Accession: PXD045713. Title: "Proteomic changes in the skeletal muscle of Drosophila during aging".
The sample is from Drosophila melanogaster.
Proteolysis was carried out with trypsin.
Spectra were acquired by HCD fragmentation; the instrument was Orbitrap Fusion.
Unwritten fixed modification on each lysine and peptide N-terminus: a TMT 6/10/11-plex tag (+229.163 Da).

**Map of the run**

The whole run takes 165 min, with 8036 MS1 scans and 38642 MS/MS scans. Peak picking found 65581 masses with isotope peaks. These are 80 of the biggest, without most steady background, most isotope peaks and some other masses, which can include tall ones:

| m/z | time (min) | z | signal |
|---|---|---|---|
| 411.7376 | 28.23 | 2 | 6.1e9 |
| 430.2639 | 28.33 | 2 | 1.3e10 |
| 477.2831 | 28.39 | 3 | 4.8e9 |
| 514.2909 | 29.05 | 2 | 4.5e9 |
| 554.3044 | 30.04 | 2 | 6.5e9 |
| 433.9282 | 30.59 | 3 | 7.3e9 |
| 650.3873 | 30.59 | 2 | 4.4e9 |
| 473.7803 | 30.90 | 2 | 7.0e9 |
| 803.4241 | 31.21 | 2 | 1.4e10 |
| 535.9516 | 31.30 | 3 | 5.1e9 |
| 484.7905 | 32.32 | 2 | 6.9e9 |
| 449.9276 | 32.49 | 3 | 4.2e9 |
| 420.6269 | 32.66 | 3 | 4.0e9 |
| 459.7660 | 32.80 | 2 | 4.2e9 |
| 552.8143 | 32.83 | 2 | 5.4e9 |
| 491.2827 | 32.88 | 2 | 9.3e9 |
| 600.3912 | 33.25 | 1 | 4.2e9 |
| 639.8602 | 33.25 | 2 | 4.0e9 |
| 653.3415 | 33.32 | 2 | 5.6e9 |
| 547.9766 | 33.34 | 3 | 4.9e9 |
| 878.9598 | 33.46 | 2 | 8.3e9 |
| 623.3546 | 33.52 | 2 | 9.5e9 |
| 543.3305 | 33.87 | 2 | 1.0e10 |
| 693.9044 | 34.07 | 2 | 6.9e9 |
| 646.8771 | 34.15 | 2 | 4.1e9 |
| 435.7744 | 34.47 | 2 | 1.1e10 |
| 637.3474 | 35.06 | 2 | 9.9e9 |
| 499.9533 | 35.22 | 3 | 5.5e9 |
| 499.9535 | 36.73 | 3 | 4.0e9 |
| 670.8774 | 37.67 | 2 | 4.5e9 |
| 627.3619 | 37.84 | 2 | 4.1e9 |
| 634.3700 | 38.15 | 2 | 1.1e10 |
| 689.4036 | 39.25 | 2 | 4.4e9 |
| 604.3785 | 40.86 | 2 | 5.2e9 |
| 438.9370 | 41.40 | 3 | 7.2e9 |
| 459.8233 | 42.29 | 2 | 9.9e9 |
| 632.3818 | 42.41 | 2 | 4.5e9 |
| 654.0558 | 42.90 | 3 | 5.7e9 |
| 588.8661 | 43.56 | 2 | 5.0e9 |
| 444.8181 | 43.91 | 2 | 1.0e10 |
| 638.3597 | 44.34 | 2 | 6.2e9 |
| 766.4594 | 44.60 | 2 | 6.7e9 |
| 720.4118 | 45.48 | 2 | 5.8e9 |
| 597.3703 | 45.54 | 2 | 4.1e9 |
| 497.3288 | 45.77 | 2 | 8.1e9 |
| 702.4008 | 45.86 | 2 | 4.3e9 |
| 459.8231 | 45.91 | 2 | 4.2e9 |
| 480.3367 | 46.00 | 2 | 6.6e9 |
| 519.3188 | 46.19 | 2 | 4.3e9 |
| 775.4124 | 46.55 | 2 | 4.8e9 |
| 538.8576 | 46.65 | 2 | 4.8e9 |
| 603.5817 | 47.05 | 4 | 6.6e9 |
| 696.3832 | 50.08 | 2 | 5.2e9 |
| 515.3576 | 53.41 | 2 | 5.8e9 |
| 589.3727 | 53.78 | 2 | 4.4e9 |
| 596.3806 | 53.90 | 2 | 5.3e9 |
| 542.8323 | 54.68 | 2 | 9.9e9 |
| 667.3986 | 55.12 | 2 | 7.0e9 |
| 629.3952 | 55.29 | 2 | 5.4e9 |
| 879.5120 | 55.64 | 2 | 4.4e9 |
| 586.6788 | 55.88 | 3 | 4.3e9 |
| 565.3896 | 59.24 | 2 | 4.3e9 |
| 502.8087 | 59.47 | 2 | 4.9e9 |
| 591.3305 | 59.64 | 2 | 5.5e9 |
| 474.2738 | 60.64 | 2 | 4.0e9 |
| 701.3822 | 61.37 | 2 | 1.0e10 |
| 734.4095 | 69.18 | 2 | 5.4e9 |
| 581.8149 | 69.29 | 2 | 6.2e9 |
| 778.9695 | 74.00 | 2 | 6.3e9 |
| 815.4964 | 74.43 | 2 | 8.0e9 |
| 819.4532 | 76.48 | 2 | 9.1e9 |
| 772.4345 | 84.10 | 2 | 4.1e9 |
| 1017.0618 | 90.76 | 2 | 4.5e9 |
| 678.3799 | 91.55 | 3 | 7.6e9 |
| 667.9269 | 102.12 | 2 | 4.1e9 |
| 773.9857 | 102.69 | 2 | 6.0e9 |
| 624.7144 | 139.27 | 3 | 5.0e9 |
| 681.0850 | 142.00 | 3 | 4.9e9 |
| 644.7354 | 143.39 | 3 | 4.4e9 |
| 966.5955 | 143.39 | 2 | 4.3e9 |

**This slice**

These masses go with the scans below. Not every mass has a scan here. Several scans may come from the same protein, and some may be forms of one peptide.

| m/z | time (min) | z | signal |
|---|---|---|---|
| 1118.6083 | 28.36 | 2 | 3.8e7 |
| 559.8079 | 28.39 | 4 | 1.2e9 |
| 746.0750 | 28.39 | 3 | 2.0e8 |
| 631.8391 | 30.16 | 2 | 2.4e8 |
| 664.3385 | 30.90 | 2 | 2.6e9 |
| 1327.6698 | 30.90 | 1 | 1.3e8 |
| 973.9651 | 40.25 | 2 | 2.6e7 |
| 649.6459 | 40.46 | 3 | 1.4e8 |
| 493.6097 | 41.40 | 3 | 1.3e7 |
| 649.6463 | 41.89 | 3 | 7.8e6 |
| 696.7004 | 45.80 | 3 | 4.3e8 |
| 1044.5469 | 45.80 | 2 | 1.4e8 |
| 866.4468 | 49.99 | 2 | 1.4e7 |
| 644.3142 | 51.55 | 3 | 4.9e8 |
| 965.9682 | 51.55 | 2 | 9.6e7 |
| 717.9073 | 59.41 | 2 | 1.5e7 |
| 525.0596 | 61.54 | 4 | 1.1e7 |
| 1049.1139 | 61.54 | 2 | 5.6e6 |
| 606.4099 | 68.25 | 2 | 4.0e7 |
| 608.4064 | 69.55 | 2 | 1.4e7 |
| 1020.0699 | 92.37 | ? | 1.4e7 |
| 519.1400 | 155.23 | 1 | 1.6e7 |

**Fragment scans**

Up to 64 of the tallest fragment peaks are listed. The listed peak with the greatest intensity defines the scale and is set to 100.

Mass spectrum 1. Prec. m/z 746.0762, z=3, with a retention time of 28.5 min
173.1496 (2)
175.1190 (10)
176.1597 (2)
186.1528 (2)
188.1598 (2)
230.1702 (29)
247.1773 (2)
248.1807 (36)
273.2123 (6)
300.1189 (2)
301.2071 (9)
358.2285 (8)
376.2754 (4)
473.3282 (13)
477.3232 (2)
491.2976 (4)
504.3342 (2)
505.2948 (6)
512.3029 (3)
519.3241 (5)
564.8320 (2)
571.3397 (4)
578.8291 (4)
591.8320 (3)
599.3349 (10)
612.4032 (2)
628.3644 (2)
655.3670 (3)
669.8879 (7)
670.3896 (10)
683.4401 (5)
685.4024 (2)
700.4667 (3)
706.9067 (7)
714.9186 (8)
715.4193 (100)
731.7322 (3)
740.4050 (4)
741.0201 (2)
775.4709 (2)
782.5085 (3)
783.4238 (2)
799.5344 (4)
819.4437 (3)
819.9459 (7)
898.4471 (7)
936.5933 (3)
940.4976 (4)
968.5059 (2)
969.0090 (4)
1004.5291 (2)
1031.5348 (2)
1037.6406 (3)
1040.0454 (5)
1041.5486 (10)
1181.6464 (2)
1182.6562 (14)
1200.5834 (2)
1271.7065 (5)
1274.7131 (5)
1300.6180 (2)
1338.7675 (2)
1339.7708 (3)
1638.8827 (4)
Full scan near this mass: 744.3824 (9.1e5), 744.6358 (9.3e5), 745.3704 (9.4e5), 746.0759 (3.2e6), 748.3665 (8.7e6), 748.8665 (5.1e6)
Ion assignments: 376.2754 is y1, 473.3282 is y2, 700.4667 is y4, 799.5344 is y5, 936.5933 is y6, 1037.6406 is y7, 519.3241 is y7(2+), 1338.7675 is y10, 669.8879 is y10(2+), 819.4437 is y13(2+), 968.5059 is y17(2+), 301.2071 is b1, 358.2285 is b2, 512.3029 is b4, 599.3349 is b5, 783.4238 is b7, 898.4471 is b8, 1300.6180 is b12, 612.4032 is y3-17, 683.4401 is y4-17, 782.5085 is y5-17, 273.2123 is a1, 571.3397 is a5, 740.4050 is parent-17(3+), 300.1189 is internal-PSD, 230.1702 is tag ion, 670.3896 is y10(2+) isotope, 969.0090 is y17(2+) isotope, 1339.7708 is y10 isotope
Candidate peptides: {"AGPGSPSDATETHVARPK": "near certain"}
Protein: Bent, isoform I (bt, L0MN91)

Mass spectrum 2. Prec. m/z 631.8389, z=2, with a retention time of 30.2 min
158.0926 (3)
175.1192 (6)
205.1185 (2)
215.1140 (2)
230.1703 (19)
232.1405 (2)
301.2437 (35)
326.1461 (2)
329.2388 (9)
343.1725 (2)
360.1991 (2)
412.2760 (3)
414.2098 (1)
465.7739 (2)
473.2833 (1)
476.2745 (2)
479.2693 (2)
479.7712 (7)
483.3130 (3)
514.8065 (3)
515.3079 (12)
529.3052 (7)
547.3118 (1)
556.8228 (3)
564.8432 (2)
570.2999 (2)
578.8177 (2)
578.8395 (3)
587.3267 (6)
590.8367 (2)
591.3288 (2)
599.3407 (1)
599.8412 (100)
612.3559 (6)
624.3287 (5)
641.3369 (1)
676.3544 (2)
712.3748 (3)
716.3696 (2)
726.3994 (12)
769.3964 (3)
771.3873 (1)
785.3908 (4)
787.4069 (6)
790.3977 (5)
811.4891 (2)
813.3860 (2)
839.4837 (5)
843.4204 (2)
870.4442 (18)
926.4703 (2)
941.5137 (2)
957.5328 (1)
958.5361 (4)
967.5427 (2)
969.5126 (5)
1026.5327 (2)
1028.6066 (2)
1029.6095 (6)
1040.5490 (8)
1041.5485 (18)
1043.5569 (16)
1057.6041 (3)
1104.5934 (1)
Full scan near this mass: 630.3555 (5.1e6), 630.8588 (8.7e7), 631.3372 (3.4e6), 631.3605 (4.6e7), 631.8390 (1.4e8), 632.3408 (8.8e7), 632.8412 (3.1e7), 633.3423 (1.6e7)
Ion assignments: 175.1192 is y1, 232.1405 is y2, 360.1991 is y3, 473.2833 is y4, 587.3267 is y5, 716.3696 is y6, 787.4069 is y7, 329.2388 is b1, 476.2745 is b2, 547.3118 is b3, 676.3544 is b4, 790.3977 is b5, 158.0926 is y1-17, 215.1140 is y2-17, 343.1725 is y3-17, 570.2999 is y5-17, 769.3964 is y7-18, 870.4442 is y8-64, 412.2760 is b2-64, 483.3130 is b3-64, 529.3052 is b3-18, 612.3559 is b4-64, 726.3994 is b5-64, 839.4837 is b6-64, 967.5427 is b7-64, 301.2437 is a1, 599.8412 is parent-64(2+), 230.1703 is tag ion
Candidate peptides: {"VM(+15.99)AENLQGR": "near certain"}
Protein: Bent, isoform I (bt, L0MN91)

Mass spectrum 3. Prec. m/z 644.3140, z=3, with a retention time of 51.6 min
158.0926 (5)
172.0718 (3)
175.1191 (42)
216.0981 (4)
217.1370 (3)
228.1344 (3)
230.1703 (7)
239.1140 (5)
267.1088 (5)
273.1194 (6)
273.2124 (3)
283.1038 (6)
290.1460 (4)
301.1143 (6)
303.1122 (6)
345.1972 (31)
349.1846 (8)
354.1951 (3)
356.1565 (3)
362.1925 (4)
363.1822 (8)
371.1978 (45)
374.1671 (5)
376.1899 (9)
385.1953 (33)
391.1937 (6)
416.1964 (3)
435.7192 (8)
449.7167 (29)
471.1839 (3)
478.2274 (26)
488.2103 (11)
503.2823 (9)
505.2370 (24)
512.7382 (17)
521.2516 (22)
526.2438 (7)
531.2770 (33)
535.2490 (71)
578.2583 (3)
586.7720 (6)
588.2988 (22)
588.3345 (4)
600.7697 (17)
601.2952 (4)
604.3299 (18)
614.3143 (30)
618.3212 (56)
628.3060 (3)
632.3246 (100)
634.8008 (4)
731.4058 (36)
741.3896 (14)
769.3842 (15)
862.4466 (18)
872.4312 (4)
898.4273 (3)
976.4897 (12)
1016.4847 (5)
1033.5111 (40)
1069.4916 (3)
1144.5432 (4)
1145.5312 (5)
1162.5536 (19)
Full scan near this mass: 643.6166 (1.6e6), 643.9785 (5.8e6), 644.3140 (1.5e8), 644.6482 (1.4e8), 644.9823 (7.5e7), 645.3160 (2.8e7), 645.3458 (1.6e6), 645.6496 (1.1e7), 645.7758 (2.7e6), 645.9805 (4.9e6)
Ion assignments: 175.1191 is y1, 290.1460 is y2, 391.1937 is y3, 505.2370 is y4, 618.3212 is y5, 731.4058 is y6, 862.4466 is y7, 976.4897 is y8, 1033.5111 is y9, 1162.5536 is y10, 345.1972 is b1, 531.2770 is b2, 632.3246 is b3, 769.3842 is b4, 385.1953 is b4(2+), 898.4273 is b5, 449.7167 is b5(2+), 478.2274 is b6(2+), 1069.4916 is b7, 535.2490 is b7(2+), 600.7697 is b8(2+), 158.0926 is y1-17, 273.1194 is y2-17, 374.1671 is y3-17, 488.2103 is y4-17, 601.2952 is y5-17, 1016.4847 is y9-17, 1144.5432 is y10-18, 1145.5312 is y10-17, 614.3143 is b3-18, 376.1899 is b4-18(2+), 526.2438 is b7-18(2+), 503.2823 is a2, 604.3299 is a3, 741.3896 is a4, 172.0718 is internal-GN, 216.0981 is internal-NT, 228.1344 is internal-IN, 239.1140 is internal-TH, 267.1088 is internal-HE, 283.1038 is internal-EGN-18, 301.1143 is internal-EGN, 303.1122 is internal-GNM, 416.1964 is internal-GNMI, 230.1703 is tag ion
Candidate peptides: {"DWTHEGNMIINTDR": "near certain"}
Protein: Bent, isoform I (bt, L0MN91)

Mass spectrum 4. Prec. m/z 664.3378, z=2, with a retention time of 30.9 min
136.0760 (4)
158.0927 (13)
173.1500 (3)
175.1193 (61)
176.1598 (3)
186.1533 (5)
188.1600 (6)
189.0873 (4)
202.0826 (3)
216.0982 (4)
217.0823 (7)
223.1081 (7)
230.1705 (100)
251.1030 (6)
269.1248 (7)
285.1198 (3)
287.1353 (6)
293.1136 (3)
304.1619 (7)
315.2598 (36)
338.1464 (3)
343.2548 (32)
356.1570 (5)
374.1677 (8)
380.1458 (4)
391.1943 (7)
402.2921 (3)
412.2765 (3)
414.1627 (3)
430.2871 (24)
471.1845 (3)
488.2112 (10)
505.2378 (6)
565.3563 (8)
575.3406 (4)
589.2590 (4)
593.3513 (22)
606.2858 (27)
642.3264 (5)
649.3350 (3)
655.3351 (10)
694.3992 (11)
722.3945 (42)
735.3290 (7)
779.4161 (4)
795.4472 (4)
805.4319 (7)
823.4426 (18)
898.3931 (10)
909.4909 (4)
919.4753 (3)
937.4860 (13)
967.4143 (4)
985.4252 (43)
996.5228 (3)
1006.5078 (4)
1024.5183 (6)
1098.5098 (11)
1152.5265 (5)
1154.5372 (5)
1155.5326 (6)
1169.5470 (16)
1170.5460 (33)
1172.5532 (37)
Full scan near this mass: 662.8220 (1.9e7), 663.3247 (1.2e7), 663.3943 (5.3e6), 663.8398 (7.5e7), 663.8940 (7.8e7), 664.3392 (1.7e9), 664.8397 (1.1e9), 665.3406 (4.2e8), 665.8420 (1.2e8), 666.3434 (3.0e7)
Ion assignments: 175.1193 is y1, 304.1619 is y2, 391.1943 is y3, 505.2378 is y4, 606.2858 is y5, 735.3290 is y6, 898.3931 is y7, 985.4252 is y8, 343.2548 is b1, 430.2871 is b2, 593.3513 is b3, 722.3945 is b4, 823.4426 is b5, 937.4860 is b6, 1024.5183 is b7, 158.0927 is y1-17, 287.1353 is y2-17, 374.1677 is y3-17, 488.2112 is y4-17, 589.2590 is y5-17, 967.4143 is y8-18, 412.2765 is b2-18, 575.3406 is b3-18, 805.4319 is b5-18, 919.4753 is b6-18, 1006.5078 is b7-18, 315.2598 is a1, 402.2921 is a2, 565.3563 is a3, 694.3992 is a4, 795.4472 is a5, 909.4909 is a6, 996.5228 is a7, 655.3351 is parent-18(2+), 189.0873 is internal-SE-28, 202.0826 is internal-NS, 216.0982 is internal-TN, 217.0823 is internal-SE, 223.1081 is internal-SY-28, 251.1030 is internal-SY, 293.1136 is internal-YE, 380.1458 is internal-SYE, 136.0760 is imm Y, 230.1705 is tag ion
Candidate peptides: {"ISYETNSER": "near certain"}
Protein: Bent, isoform I (bt, L0MN91)

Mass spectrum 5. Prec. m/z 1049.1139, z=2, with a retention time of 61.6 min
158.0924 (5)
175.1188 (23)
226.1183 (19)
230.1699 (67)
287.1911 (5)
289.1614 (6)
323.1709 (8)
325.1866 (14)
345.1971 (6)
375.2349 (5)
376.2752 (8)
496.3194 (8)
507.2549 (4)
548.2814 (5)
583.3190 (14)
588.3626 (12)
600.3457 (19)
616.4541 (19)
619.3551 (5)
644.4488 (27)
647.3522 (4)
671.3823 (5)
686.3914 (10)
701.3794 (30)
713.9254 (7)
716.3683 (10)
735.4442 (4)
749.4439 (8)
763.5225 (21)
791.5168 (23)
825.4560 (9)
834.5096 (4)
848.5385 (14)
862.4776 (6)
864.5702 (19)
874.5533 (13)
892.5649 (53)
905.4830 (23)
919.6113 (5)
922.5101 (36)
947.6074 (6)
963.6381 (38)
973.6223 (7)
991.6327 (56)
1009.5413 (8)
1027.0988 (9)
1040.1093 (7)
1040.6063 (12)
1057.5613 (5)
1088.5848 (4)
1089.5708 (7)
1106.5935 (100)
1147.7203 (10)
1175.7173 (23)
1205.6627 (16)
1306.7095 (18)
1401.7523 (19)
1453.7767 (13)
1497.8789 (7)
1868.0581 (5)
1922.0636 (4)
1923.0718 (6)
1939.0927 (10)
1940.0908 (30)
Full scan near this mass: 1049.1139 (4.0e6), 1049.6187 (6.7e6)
Ion assignments: 175.1188 is y1, 375.2349 is y3, 600.3457 is y5, 671.3823 is y6, 825.4560 is y8, 922.5101 is y9, 1009.5413 is y10, 1106.5935 is y11, 1205.6627 is y12, 1306.7095 is y13, 1453.7767 is y14, 287.1911 is b1, 644.4488 is b2, 791.5168 is b3, 892.5649 is b4, 991.6327 is b5, 1175.7173 is b7, 713.9254 is b10(2+), 1497.8789 is b11, 749.4439 is b11(2+), 158.0924 is y1-17, 583.3190 is y5-17, 905.4830 is y9-17, 1088.5848 is y11-18, 1089.5708 is y11-17, 874.5533 is b4-18, 973.6223 is b5-18, 616.4541 is a2, 763.5225 is a3, 864.5702 is a4, 963.6381 is a5, 1147.7203 is a7, 1040.1093 is parent-18(2+), 1040.6063 is parent-17(2+), 226.1183 is internal-PQ, 323.1709 is internal-PPGA, 325.1866 is internal-PQV, 507.2549 is internal-PSPPGA, 548.2814 is internal-PPGAPQ, 230.1699 is tag ion
Candidate peptides: {"GKFTVPSPPGAPQVTR": "near certain"}
Protein: Bent, isoform I (bt, L0MN91)

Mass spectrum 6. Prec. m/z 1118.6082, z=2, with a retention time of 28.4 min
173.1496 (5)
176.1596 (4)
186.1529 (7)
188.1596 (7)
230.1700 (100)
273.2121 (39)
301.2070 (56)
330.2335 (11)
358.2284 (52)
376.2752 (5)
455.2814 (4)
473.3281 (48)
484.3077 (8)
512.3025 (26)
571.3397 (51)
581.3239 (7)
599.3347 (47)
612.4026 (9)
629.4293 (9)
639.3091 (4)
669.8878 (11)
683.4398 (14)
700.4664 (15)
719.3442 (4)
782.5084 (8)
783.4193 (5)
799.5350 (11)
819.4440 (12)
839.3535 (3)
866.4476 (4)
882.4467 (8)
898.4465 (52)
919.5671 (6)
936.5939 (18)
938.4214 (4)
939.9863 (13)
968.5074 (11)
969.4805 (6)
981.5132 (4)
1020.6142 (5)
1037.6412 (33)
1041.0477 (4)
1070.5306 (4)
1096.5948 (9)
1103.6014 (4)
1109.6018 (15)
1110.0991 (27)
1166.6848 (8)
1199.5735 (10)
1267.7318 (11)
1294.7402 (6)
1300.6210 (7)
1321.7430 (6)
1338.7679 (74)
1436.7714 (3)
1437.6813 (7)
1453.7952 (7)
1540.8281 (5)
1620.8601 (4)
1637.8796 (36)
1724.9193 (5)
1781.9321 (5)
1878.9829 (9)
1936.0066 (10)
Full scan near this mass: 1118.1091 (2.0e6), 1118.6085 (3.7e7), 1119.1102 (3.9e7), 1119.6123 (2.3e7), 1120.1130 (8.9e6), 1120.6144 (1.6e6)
Same neutral mass as scan 1, in a different charge state and at about the same time. Shared peaks include that scan's y4, y5, y6, y7, y10, y10(2+), y13(2+) and y17(2+).
Ion assignments: 376.2752 is y1, 473.3281 is y2, 629.4293 is y3, 700.4664 is y4, 799.5350 is y5, 936.5939 is y6, 1037.6412 is y7, 1166.6848 is y8, 1267.7318 is y9, 1338.7679 is y10, 669.8878 is y10(2+), 1453.7952 is y11, 1540.8281 is y12, 1637.8796 is y13, 819.4440 is y13(2+), 1724.9193 is y14, 1781.9321 is y15, 1878.9829 is y16, 1936.0066 is y17, 968.5074 is y17(2+), 301.2070 is b1, 358.2284 is b2, 455.2814 is b3, 512.3025 is b4, 599.3347 is b5, 783.4193 is b7, 898.4465 is b8, 969.4805 is b9, 1070.5306 is b10, 1199.5735 is b11, 1300.6210 is b12, 1437.6813 is b13, 719.3442 is b13(2+), 882.4467 is b16(2+), 612.4026 is y3-17, 683.4398 is y4-17, 782.5084 is y5-17, 919.5671 is y6-17, 1020.6142 is y7-17, 1321.7430 is y10-17, 1436.7714 is y11-17, 1620.8601 is y13-17, 581.3239 is b5-18, 273.2121 is a1, 330.2335 is a2, 484.3077 is a4, 571.3397 is a5, 1109.6018 is parent-18(2+), 1110.0991 is parent-17(2+), 230.1700 is tag ion
Candidate peptides: {"AGPGSPSDATETHVARPK": "near certain"}
Protein: Bent, isoform I (bt, L0MN91)

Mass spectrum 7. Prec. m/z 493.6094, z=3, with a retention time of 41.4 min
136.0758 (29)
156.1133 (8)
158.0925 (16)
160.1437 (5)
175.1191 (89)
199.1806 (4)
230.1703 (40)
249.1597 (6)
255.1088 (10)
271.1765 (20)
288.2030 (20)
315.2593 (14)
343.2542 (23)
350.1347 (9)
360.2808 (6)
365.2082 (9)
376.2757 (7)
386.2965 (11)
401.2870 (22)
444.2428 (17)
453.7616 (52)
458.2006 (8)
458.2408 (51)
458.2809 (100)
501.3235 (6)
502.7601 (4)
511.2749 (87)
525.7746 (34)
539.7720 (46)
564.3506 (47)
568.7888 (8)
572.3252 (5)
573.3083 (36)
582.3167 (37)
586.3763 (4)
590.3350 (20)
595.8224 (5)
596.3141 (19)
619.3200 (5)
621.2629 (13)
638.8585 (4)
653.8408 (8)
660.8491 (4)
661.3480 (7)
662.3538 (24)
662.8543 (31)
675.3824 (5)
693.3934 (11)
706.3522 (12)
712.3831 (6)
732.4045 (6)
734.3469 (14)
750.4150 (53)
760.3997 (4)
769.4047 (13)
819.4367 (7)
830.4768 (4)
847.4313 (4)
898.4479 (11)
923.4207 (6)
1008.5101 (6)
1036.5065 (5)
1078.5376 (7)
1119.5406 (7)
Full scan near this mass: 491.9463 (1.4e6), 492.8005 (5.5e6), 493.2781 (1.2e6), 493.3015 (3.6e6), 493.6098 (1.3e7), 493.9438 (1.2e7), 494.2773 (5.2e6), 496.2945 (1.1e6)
Ion assignments: 175.1191 is y1, 288.2030 is y2, 401.2870 is y3, 564.3506 is y4, 693.3934 is y5, 750.4150 is y6, 453.7616 is y7(2+), 511.2749 is y8(2+), 568.7888 is y9(2+), 343.2542 is b1, 458.2809 is b2, 573.3083 is b3, 365.2082 is b4(2+), 458.2408 is b6(2+), 1078.5376 is b7, 539.7720 is b7(2+), 596.3141 is b8(2+), 158.0925 is y1-17, 271.1765 is y2-17, 675.3824 is y5-18, 732.4045 is y6-18, 502.7601 is y8-17(2+), 1119.5406 is y9-17, 712.3831 is b4-17, 769.4047 is b5-17, 898.4479 is b6-17, 315.2593 is a1, 350.1347 is internal-GEY, 458.2006 is internal-DRGE, 136.0758 is imm Y, 230.1703 is tag ion
Candidate peptides: {"LDDRGEYIIR": "near certain"}
Protein: Bent, isoform I (bt, L0MN91)

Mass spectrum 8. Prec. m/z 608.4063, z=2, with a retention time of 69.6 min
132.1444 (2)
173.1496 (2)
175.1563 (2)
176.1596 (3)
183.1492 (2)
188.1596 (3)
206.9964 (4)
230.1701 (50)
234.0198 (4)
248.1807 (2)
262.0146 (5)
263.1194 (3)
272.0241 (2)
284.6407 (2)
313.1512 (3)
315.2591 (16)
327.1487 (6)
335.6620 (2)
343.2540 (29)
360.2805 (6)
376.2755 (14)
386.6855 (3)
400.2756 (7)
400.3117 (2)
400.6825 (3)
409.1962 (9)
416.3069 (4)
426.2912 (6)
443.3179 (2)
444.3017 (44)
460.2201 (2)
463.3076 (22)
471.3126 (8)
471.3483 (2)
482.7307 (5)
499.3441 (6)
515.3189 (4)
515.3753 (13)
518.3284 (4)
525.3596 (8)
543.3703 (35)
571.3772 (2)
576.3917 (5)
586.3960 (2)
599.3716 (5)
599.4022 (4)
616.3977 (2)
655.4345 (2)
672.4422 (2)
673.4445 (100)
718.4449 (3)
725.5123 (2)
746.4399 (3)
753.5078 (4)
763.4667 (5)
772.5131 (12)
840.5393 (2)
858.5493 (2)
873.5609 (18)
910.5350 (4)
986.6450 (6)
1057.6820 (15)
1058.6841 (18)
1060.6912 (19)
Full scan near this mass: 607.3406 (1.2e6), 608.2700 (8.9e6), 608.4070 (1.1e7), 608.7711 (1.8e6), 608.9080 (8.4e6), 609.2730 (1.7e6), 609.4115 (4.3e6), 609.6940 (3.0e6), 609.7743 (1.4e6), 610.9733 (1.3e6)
Ion assignments: 376.2755 is y1, 463.3076 is y2, 576.3917 is y3, 673.4445 is y4, 772.5131 is y5, 873.5609 is y6, 343.2540 is b1, 444.3017 is b2, 543.3703 is b3, 753.5078 is b5, 840.5393 is b6, 655.4345 is y4-18, 426.2912 is b2-18, 525.3596 is b3-18, 315.2591 is a1, 416.3069 is a2, 515.3753 is a3, 725.5123 is a5, 599.4022 is parent-18(2+), 230.1701 is tag ion
Candidate peptides: {"LTVPISK": "near certain"}
Protein: Bent, isoform I (bt, L0MN91)

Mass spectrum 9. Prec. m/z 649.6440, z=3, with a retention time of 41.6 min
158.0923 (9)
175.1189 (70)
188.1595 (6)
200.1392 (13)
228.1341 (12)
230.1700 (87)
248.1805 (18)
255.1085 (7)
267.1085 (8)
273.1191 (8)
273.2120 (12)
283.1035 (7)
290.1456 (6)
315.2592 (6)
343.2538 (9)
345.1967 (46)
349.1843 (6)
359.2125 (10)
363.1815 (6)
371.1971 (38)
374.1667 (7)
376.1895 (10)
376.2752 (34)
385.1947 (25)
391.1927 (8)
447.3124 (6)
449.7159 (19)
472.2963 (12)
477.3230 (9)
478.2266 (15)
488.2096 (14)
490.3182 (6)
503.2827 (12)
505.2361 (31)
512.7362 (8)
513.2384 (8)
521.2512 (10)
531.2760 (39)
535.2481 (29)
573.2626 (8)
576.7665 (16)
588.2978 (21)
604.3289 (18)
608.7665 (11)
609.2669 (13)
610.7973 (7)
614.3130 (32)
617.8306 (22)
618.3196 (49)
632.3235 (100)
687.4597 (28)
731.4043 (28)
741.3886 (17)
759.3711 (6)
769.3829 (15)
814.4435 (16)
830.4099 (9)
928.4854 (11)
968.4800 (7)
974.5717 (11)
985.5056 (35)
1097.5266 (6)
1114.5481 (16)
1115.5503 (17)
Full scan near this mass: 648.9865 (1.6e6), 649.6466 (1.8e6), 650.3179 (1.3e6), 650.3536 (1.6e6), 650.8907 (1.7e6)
Compared with scan 3, this peptide measures about 15.99 Da heavier. Shared peaks include that scan's b6(2+), b7(2+), y1, y2, y3, y4, y5 and y6. Shifted by that mass, divided by the ion's charge: scan 3's b8(2+) to 608.7665.
Ion assignments: 175.1189 is y1, 290.1456 is y2, 391.1927 is y3, 505.2361 is y4, 618.3196 is y5, 731.4043 is y6, 345.1967 is b1, 531.2760 is b2, 632.3235 is b3, 769.3829 is b4, 385.1947 is b4(2+), 449.7159 is b5(2+), 478.2266 is b6(2+), 535.2481 is b7(2+), 608.7665 is b8(2+), 158.0923 is y1-17, 273.1191 is y2-17, 374.1667 is y3-17, 488.2096 is y4-17, 814.4435 is y7-64, 928.4854 is y8-64, 985.5056 is y9-64, 1114.5481 is y10-64, 614.3130 is b3-18, 376.1895 is b4-18(2+), 503.2827 is a2, 604.3289 is a3, 741.3886 is a4, 200.1392 is internal-IN-28, 228.1341 is internal-IN, 267.1085 is internal-HE, 230.1700 is tag ion, 609.2669 is b8(2+) isotope, 1115.5503 is y10-64 isotope
Candidate peptides: {"DWTHEGNM(+15.99)IINTDR": "near certain"}
Protein: Bent, isoform I (bt, L0MN91)

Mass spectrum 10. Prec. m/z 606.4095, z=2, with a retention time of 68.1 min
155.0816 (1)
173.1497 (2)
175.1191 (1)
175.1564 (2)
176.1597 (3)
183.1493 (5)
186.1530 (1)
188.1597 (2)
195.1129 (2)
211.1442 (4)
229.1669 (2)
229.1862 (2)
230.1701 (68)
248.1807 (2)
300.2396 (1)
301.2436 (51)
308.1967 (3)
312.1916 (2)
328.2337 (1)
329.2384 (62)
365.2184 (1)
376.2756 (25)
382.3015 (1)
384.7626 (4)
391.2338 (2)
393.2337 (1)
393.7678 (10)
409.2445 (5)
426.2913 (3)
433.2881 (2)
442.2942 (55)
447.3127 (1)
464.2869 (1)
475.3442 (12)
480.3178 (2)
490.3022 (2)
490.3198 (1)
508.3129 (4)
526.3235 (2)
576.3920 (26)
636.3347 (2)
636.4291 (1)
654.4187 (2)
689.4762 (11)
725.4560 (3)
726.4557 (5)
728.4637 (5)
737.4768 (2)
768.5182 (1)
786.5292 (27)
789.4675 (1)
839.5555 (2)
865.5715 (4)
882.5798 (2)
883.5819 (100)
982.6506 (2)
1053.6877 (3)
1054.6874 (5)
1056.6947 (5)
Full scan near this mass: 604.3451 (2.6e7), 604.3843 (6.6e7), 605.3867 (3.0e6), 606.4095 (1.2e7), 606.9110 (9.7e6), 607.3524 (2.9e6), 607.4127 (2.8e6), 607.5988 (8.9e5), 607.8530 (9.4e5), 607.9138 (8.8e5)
Ion assignments: 376.2756 is y1, 475.3442 is y2, 576.3920 is y3, 689.4762 is y4, 786.5292 is y5, 393.7678 is y5(2+), 883.5819 is y6, 442.2942 is y6(2+), 329.2384 is b1, 426.2913 is b2, 636.4291 is b4, 737.4768 is b5, 768.5182 is y5-18, 384.7626 is y5-18(2+), 865.5715 is y6-18, 433.2881 is y6-18(2+), 301.2436 is a1, 183.1493 is internal-PL-28, 195.1129 is internal-PP, 211.1442 is internal-PL, 308.1967 is internal-PPL, 312.1916 is internal-PLT, 409.2445 is internal-PPLT, 508.3129 is internal-PPLTV, 230.1701 is tag ion
Candidate peptides: {"VPPLTVK": "near certain"}
Protein: Chorion transcription factor Cf2 (Cf2, P20385)

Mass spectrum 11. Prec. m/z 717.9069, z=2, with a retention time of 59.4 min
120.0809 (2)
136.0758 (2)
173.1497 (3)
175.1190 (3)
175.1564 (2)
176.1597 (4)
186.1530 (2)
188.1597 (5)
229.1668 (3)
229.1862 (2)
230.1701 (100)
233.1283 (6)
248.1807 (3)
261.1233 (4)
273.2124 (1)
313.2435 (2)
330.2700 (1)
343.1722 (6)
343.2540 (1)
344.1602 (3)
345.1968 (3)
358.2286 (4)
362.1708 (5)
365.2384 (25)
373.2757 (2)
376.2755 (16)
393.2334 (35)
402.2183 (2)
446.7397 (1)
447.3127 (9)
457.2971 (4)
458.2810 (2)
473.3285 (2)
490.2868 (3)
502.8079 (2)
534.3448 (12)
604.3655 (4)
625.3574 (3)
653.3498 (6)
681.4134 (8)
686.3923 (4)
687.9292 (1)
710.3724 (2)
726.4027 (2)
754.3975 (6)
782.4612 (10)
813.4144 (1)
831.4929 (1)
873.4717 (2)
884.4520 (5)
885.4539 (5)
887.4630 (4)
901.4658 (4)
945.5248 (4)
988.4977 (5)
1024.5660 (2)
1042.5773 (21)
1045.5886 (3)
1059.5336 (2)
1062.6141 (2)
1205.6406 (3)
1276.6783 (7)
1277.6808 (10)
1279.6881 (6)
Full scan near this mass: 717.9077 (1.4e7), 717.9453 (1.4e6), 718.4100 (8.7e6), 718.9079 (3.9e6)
Ion assignments: 376.2755 is y1, 447.3127 is y2, 534.3448 is y3, 681.4134 is y4, 782.4612 is y5, 945.5248 is y6, 1042.5773 is y7, 393.2334 is b1, 490.2868 is b2, 653.3498 is b3, 754.3975 is b4, 901.4658 is b5, 988.4977 is b6, 1059.5336 is b7, 1024.5660 is y7-18, 365.2384 is a1, 625.3574 is a3, 726.4027 is a4, 873.4717 is a5, 233.1283 is internal-PY-28, 261.1233 is internal-PY, 344.1602 is internal-PYT-18, 362.1708 is internal-PYT, 120.0809 is imm F, 136.0758 is imm Y, 230.1701 is tag ion
Candidate peptides: {"YPYTFSAK": "near certain"}
Protein: Reduction of Rh1, isoform A (roh, Q0E8X7)

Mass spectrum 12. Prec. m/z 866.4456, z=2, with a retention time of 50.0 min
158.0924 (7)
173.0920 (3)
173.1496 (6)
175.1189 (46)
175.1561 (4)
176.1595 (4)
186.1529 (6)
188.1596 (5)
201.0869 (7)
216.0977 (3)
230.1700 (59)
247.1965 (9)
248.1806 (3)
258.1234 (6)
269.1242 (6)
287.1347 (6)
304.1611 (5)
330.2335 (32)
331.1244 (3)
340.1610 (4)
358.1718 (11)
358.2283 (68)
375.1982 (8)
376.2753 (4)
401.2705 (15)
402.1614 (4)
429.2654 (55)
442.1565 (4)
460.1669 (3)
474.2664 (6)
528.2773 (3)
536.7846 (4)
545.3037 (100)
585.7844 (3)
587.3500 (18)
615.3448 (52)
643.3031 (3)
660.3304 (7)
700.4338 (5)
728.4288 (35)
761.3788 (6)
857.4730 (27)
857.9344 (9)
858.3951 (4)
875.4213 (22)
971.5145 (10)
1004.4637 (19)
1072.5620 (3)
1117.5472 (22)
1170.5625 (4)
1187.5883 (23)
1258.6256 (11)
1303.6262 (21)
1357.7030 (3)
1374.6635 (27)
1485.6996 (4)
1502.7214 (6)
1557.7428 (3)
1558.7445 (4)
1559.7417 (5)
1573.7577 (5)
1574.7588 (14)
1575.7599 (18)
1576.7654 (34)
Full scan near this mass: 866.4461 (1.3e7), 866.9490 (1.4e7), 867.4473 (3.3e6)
Ion assignments: 175.1189 is y1, 304.1611 is y2, 375.1982 is y3, 474.2664 is y4, 545.3037 is y5, 660.3304 is y6, 761.3788 is y7, 875.4213 is y8, 1004.4637 is y9, 1117.5472 is y10, 1303.6262 is y11, 1374.6635 is y12, 358.2283 is b1, 429.2654 is b2, 615.3448 is b3, 728.4288 is b4, 857.4730 is b5, 971.5145 is b6, 1072.5620 is b7, 1187.5883 is b8, 1258.6256 is b9, 1357.7030 is b10, 158.0924 is y1-17, 287.1347 is y2-17, 358.1718 is y3-17, 528.2773 is y5-17, 643.3031 is y6-17, 858.3951 is y8-17, 1170.5625 is b8-17, 330.2335 is a1, 401.2705 is a2, 587.3500 is a3, 700.4338 is a4, 857.9344 is parent-17(2+), 173.0920 is internal-AE-28, 201.0869 is internal-AE, 216.0977 is internal-NT, 258.1234 is internal-AW, 331.1244 is internal-NTD, 402.1614 is internal-NTDA, 460.1669 is internal-ENTD, 230.1700 is tag ion
Candidate peptides: {"QAWIENTDAVAER": "near certain"}
Protein: Large ribosomal subunit protein uL4m (mRpL4, Q9V3D0)

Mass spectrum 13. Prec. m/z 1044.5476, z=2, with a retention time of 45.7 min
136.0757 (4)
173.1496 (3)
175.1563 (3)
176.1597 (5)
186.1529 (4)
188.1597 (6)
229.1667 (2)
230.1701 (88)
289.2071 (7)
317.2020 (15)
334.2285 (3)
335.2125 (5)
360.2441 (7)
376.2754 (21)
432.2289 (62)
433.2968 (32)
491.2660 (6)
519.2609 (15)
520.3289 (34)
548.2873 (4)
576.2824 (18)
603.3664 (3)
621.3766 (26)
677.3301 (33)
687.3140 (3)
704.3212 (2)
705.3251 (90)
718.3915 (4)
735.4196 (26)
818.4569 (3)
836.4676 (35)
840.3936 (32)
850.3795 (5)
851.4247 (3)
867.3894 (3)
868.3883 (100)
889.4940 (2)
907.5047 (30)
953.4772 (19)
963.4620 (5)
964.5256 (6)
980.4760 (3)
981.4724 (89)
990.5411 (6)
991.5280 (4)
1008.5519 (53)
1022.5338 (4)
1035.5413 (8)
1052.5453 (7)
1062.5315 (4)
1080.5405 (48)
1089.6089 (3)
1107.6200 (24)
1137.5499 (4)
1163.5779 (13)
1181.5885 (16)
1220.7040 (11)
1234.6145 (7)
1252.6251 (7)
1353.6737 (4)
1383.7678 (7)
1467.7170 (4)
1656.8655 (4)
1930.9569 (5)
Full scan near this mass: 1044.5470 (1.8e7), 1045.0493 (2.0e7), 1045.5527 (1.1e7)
Ion assignments: 376.2754 is y1, 433.2968 is y2, 520.3289 is y3, 621.3766 is y4, 735.4196 is y5, 836.4676 is y6, 907.5047 is y7, 1008.5519 is y8, 1107.6200 is y9, 1220.7040 is y10, 1383.7678 is y11, 1656.8655 is y14, 317.2020 is b1, 432.2289 is b2, 519.2609 is b3, 576.2824 is b4, 705.3251 is b5, 868.3883 is b6, 981.4724 is b7, 1080.5405 is b8, 1181.5885 is b9, 1252.6251 is b10, 1353.6737 is b11, 1467.7170 is b12, 603.3664 is y4-18, 718.3915 is y5-17, 818.4569 is y6-18, 889.4940 is y7-18, 990.5411 is y8-18, 991.5280 is y8-17, 1089.6089 is y9-18, 687.3140 is b5-18, 850.3795 is b6-18, 963.4620 is b7-18, 1062.5315 is b8-18, 1163.5779 is b9-18, 1234.6145 is b10-18, 289.2071 is a1, 491.2660 is a3, 548.2873 is a4, 677.3301 is a5, 840.3936 is a6, 953.4772 is a7, 1052.5453 is a8, 1035.5413 is parent-18(2+), 136.0757 is imm Y, 230.1701 is tag ion
Candidate peptides: {"SDSGEYLVTATNTSGK": "near certain"}
Protein: Bent, isoform I (bt, L0MN91)

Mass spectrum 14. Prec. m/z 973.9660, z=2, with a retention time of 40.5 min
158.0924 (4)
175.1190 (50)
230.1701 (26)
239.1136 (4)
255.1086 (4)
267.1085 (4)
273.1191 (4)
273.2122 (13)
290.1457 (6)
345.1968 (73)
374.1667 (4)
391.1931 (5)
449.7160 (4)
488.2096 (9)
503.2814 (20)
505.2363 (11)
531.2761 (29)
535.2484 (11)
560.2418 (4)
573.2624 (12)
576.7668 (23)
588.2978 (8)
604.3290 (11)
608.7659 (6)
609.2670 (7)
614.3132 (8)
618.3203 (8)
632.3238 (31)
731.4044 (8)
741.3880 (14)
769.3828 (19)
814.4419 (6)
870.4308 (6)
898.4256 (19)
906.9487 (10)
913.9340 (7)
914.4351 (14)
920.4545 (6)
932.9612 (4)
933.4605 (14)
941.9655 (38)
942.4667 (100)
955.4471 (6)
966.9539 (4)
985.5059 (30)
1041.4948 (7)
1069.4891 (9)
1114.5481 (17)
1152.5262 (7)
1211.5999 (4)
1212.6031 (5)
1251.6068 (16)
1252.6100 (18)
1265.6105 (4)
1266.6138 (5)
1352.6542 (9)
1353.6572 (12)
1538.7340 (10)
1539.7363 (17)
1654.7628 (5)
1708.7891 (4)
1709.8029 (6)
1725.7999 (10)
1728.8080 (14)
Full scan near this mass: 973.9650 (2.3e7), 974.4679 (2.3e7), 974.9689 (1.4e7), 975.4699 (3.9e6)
The same neutral mass as scan 9, in a different charge state. Recurring here: scan 9's b7(2+), b8(2+), y1, y2, y3, y4, y5 and y6.
Ion assignments: 175.1190 is y1, 290.1457 is y2, 391.1931 is y3, 505.2363 is y4, 618.3203 is y5, 731.4044 is y6, 345.1968 is b1, 531.2761 is b2, 632.3238 is b3, 769.3828 is b4, 898.4256 is b5, 955.4471 is b6, 1069.4891 is b7, 535.2484 is b7(2+), 608.7659 is b8(2+), 158.0924 is y1-17, 273.1191 is y2-17, 374.1667 is y3-17, 488.2096 is y4-17, 814.4419 is y7-64, 985.5059 is y9-64, 1114.5481 is y10-64, 1251.6068 is y11-64, 1352.6542 is y12-64, 614.3132 is b3-18, 1152.5262 is b8-64, 1265.6105 is b9-64, 1538.7340 is b11-18, 503.2814 is a2, 604.3290 is a3, 741.3880 is a4, 870.4308 is a5, 1041.4948 is a7, 941.9655 is parent-64(2+), 239.1136 is internal-TH, 267.1085 is internal-HE, 230.1701 is tag ion, 609.2670 is b8(2+) isotope, 1252.6100 is y11-64 isotope, 1266.6138 is b9-64 isotope, 1353.6572 is y12-64 isotope, 1539.7363 is b11-18 isotope
Candidate peptides: {"DWTHEGNM(+15.99)IINTDR": "near certain"}
Protein: Bent, isoform I (bt, L0MN91)

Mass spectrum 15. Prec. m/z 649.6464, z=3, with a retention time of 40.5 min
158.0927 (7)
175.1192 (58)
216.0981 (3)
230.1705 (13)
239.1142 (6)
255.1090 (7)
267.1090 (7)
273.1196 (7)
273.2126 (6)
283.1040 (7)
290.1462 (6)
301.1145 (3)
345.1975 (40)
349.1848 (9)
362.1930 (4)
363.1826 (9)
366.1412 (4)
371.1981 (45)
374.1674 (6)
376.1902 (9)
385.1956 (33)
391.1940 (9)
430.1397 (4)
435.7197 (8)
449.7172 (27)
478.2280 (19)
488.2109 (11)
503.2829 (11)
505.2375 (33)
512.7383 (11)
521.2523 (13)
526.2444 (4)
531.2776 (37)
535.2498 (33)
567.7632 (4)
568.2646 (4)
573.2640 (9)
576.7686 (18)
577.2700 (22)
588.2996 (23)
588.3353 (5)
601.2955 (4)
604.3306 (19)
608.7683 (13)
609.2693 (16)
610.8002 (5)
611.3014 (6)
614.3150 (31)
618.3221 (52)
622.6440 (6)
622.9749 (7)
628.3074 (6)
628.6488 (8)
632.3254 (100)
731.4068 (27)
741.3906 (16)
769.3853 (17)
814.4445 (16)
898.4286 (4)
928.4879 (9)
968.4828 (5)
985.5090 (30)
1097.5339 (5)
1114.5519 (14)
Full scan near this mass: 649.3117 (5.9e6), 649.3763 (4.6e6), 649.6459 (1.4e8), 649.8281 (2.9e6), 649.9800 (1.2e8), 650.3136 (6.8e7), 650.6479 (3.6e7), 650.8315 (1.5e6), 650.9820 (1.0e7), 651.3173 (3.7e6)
The same neutral mass as scan 14, in a different charge state and at about the same time. Recurring here: scan 14's b7(2+), b8(2+), y1, y2, y3, y4, y5 and y6.
Ion assignments: 175.1192 is y1, 290.1462 is y2, 391.1940 is y3, 505.2375 is y4, 618.3221 is y5, 731.4068 is y6, 345.1975 is b1, 531.2776 is b2, 632.3254 is b3, 769.3853 is b4, 385.1956 is b4(2+), 898.4286 is b5, 449.7172 is b5(2+), 478.2280 is b6(2+), 535.2498 is b7(2+), 608.7683 is b8(2+), 158.0927 is y1-17, 273.1196 is y2-17, 374.1674 is y3-17, 488.2109 is y4-17, 601.2955 is y5-17, 814.4445 is y7-64, 928.4879 is y8-64, 985.5090 is y9-64, 1114.5519 is y10-64, 614.3150 is b3-18, 376.1902 is b4-18(2+), 526.2444 is b7-18(2+), 503.2829 is a2, 604.3306 is a3, 741.3906 is a4, 216.0981 is internal-NT, 239.1142 is internal-TH, 267.1090 is internal-HE, 283.1040 is internal-EGN-18, 301.1145 is internal-EGN, 230.1705 is tag ion, 609.2693 is b8(2+) isotope
Candidate peptides: {"DWTHEGNM(+15.99)IINTDR": "near certain"}
Protein: Bent, isoform I (bt, L0MN91)

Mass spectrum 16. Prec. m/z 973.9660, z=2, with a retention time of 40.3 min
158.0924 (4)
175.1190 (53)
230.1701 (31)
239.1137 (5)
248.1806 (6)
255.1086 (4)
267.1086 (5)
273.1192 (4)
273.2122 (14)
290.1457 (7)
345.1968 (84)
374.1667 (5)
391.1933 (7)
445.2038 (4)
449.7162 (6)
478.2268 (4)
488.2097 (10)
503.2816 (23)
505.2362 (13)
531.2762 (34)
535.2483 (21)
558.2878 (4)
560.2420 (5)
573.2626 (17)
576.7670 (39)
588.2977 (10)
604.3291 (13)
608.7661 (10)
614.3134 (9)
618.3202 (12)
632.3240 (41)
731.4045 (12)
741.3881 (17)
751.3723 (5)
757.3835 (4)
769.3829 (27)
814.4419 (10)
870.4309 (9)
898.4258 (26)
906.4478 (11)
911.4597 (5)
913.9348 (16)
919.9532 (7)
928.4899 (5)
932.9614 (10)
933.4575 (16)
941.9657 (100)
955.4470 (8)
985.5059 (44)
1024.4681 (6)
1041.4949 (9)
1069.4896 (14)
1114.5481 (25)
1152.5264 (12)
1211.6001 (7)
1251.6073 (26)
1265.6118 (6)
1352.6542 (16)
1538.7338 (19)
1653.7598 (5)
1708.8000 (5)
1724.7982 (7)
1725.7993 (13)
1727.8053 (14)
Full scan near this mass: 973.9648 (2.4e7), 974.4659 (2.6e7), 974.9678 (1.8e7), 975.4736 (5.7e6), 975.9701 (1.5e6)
Same precursor as scan 14 and at about the same time. The peaks in common include scan 14's b7(2+), b8(2+), y1, y2, y3, y4, y5 and y6.
Ion assignments: 175.1190 is y1, 290.1457 is y2, 391.1933 is y3, 505.2362 is y4, 618.3202 is y5, 731.4045 is y6, 345.1968 is b1, 531.2762 is b2, 632.3240 is b3, 769.3829 is b4, 898.4258 is b5, 955.4470 is b6, 1069.4896 is b7, 535.2483 is b7(2+), 608.7661 is b8(2+), 158.0924 is y1-17, 273.1192 is y2-17, 374.1667 is y3-17, 488.2097 is y4-17, 814.4419 is y7-64, 928.4899 is y8-64, 985.5059 is y9-64, 1114.5481 is y10-64, 1251.6073 is y11-64, 1352.6542 is y12-64, 614.3134 is b3-18, 751.3723 is b4-18, 1152.5264 is b8-64, 1265.6118 is b9-64, 1538.7338 is b11-18, 503.2816 is a2, 604.3291 is a3, 741.3881 is a4, 870.4309 is a5, 1041.4949 is a7, 941.9657 is parent-64(2+), 239.1137 is internal-TH, 267.1086 is internal-HE, 230.1701 is tag ion
Candidate peptides: {"DWTHEGNM(+15.99)IINTDR": "near certain"}
Protein: Bent, isoform I (bt, L0MN91)

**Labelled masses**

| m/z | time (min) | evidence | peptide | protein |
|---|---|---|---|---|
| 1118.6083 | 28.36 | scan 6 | AGPGSPSDATETHVARPK | Bent, isoform I (L0MN91) |
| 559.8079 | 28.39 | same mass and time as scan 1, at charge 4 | AGPGSPSDATETHVARPK | Bent, isoform I (L0MN91) |
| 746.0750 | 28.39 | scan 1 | AGPGSPSDATETHVARPK | Bent, isoform I (L0MN91) |
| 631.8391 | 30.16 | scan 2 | VM(+15.99)AENLQGR | Bent, isoform I (L0MN91) |
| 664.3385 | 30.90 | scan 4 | ISYETNSER | Bent, isoform I (L0MN91) |
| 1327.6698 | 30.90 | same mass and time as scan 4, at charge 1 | ISYETNSER | Bent, isoform I (L0MN91) |
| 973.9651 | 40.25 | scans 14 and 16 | DWTHEGNM(+15.99)IINTDR | Bent, isoform I (L0MN91) |
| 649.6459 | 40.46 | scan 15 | DWTHEGNM(+15.99)IINTDR | Bent, isoform I (L0MN91) |
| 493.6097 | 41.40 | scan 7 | LDDRGEYIIR | Bent, isoform I (L0MN91) |
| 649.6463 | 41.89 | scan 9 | DWTHEGNM(+15.99)IINTDR | Bent, isoform I (L0MN91) |
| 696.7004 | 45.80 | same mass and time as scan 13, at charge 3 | SDSGEYLVTATNTSGK | Bent, isoform I (L0MN91) |
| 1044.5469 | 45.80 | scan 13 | SDSGEYLVTATNTSGK | Bent, isoform I (L0MN91) |
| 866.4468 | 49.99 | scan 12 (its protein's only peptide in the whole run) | QAWIENTDAVAER | mRpL4 (rests on one peptide) |
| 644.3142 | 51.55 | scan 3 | DWTHEGNMIINTDR | Bent, isoform I (L0MN91) |
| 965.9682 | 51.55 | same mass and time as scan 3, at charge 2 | DWTHEGNMIINTDR | Bent, isoform I (L0MN91) |
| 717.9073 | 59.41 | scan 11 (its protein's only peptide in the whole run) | YPYTFSAK | roh (rests on one peptide) |
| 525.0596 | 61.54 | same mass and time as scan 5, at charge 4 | GKFTVPSPPGAPQVTR | Bent, isoform I (L0MN91) |
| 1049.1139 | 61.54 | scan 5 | GKFTVPSPPGAPQVTR | Bent, isoform I (L0MN91) |
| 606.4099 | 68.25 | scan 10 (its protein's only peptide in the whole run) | VPPLTVK | Cf2 (rests on one peptide) |
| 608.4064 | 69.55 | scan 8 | LTVPISK | Bent, isoform I (L0MN91) |
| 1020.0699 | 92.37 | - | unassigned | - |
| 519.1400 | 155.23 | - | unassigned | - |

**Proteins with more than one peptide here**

- Scans 1, 2, 3, 4, 5, 6, 7, 8, 9, 13, 14, 15 and 16: 8 peptides of Bent, isoform I (bt, L0MN91). These scans cover residues 4082-4088, 4684-4699, 5188-5205, 5242-5255, 5968-5976, 6145-6153, 7079-7094 and 8309-8318 of its 8866 residues.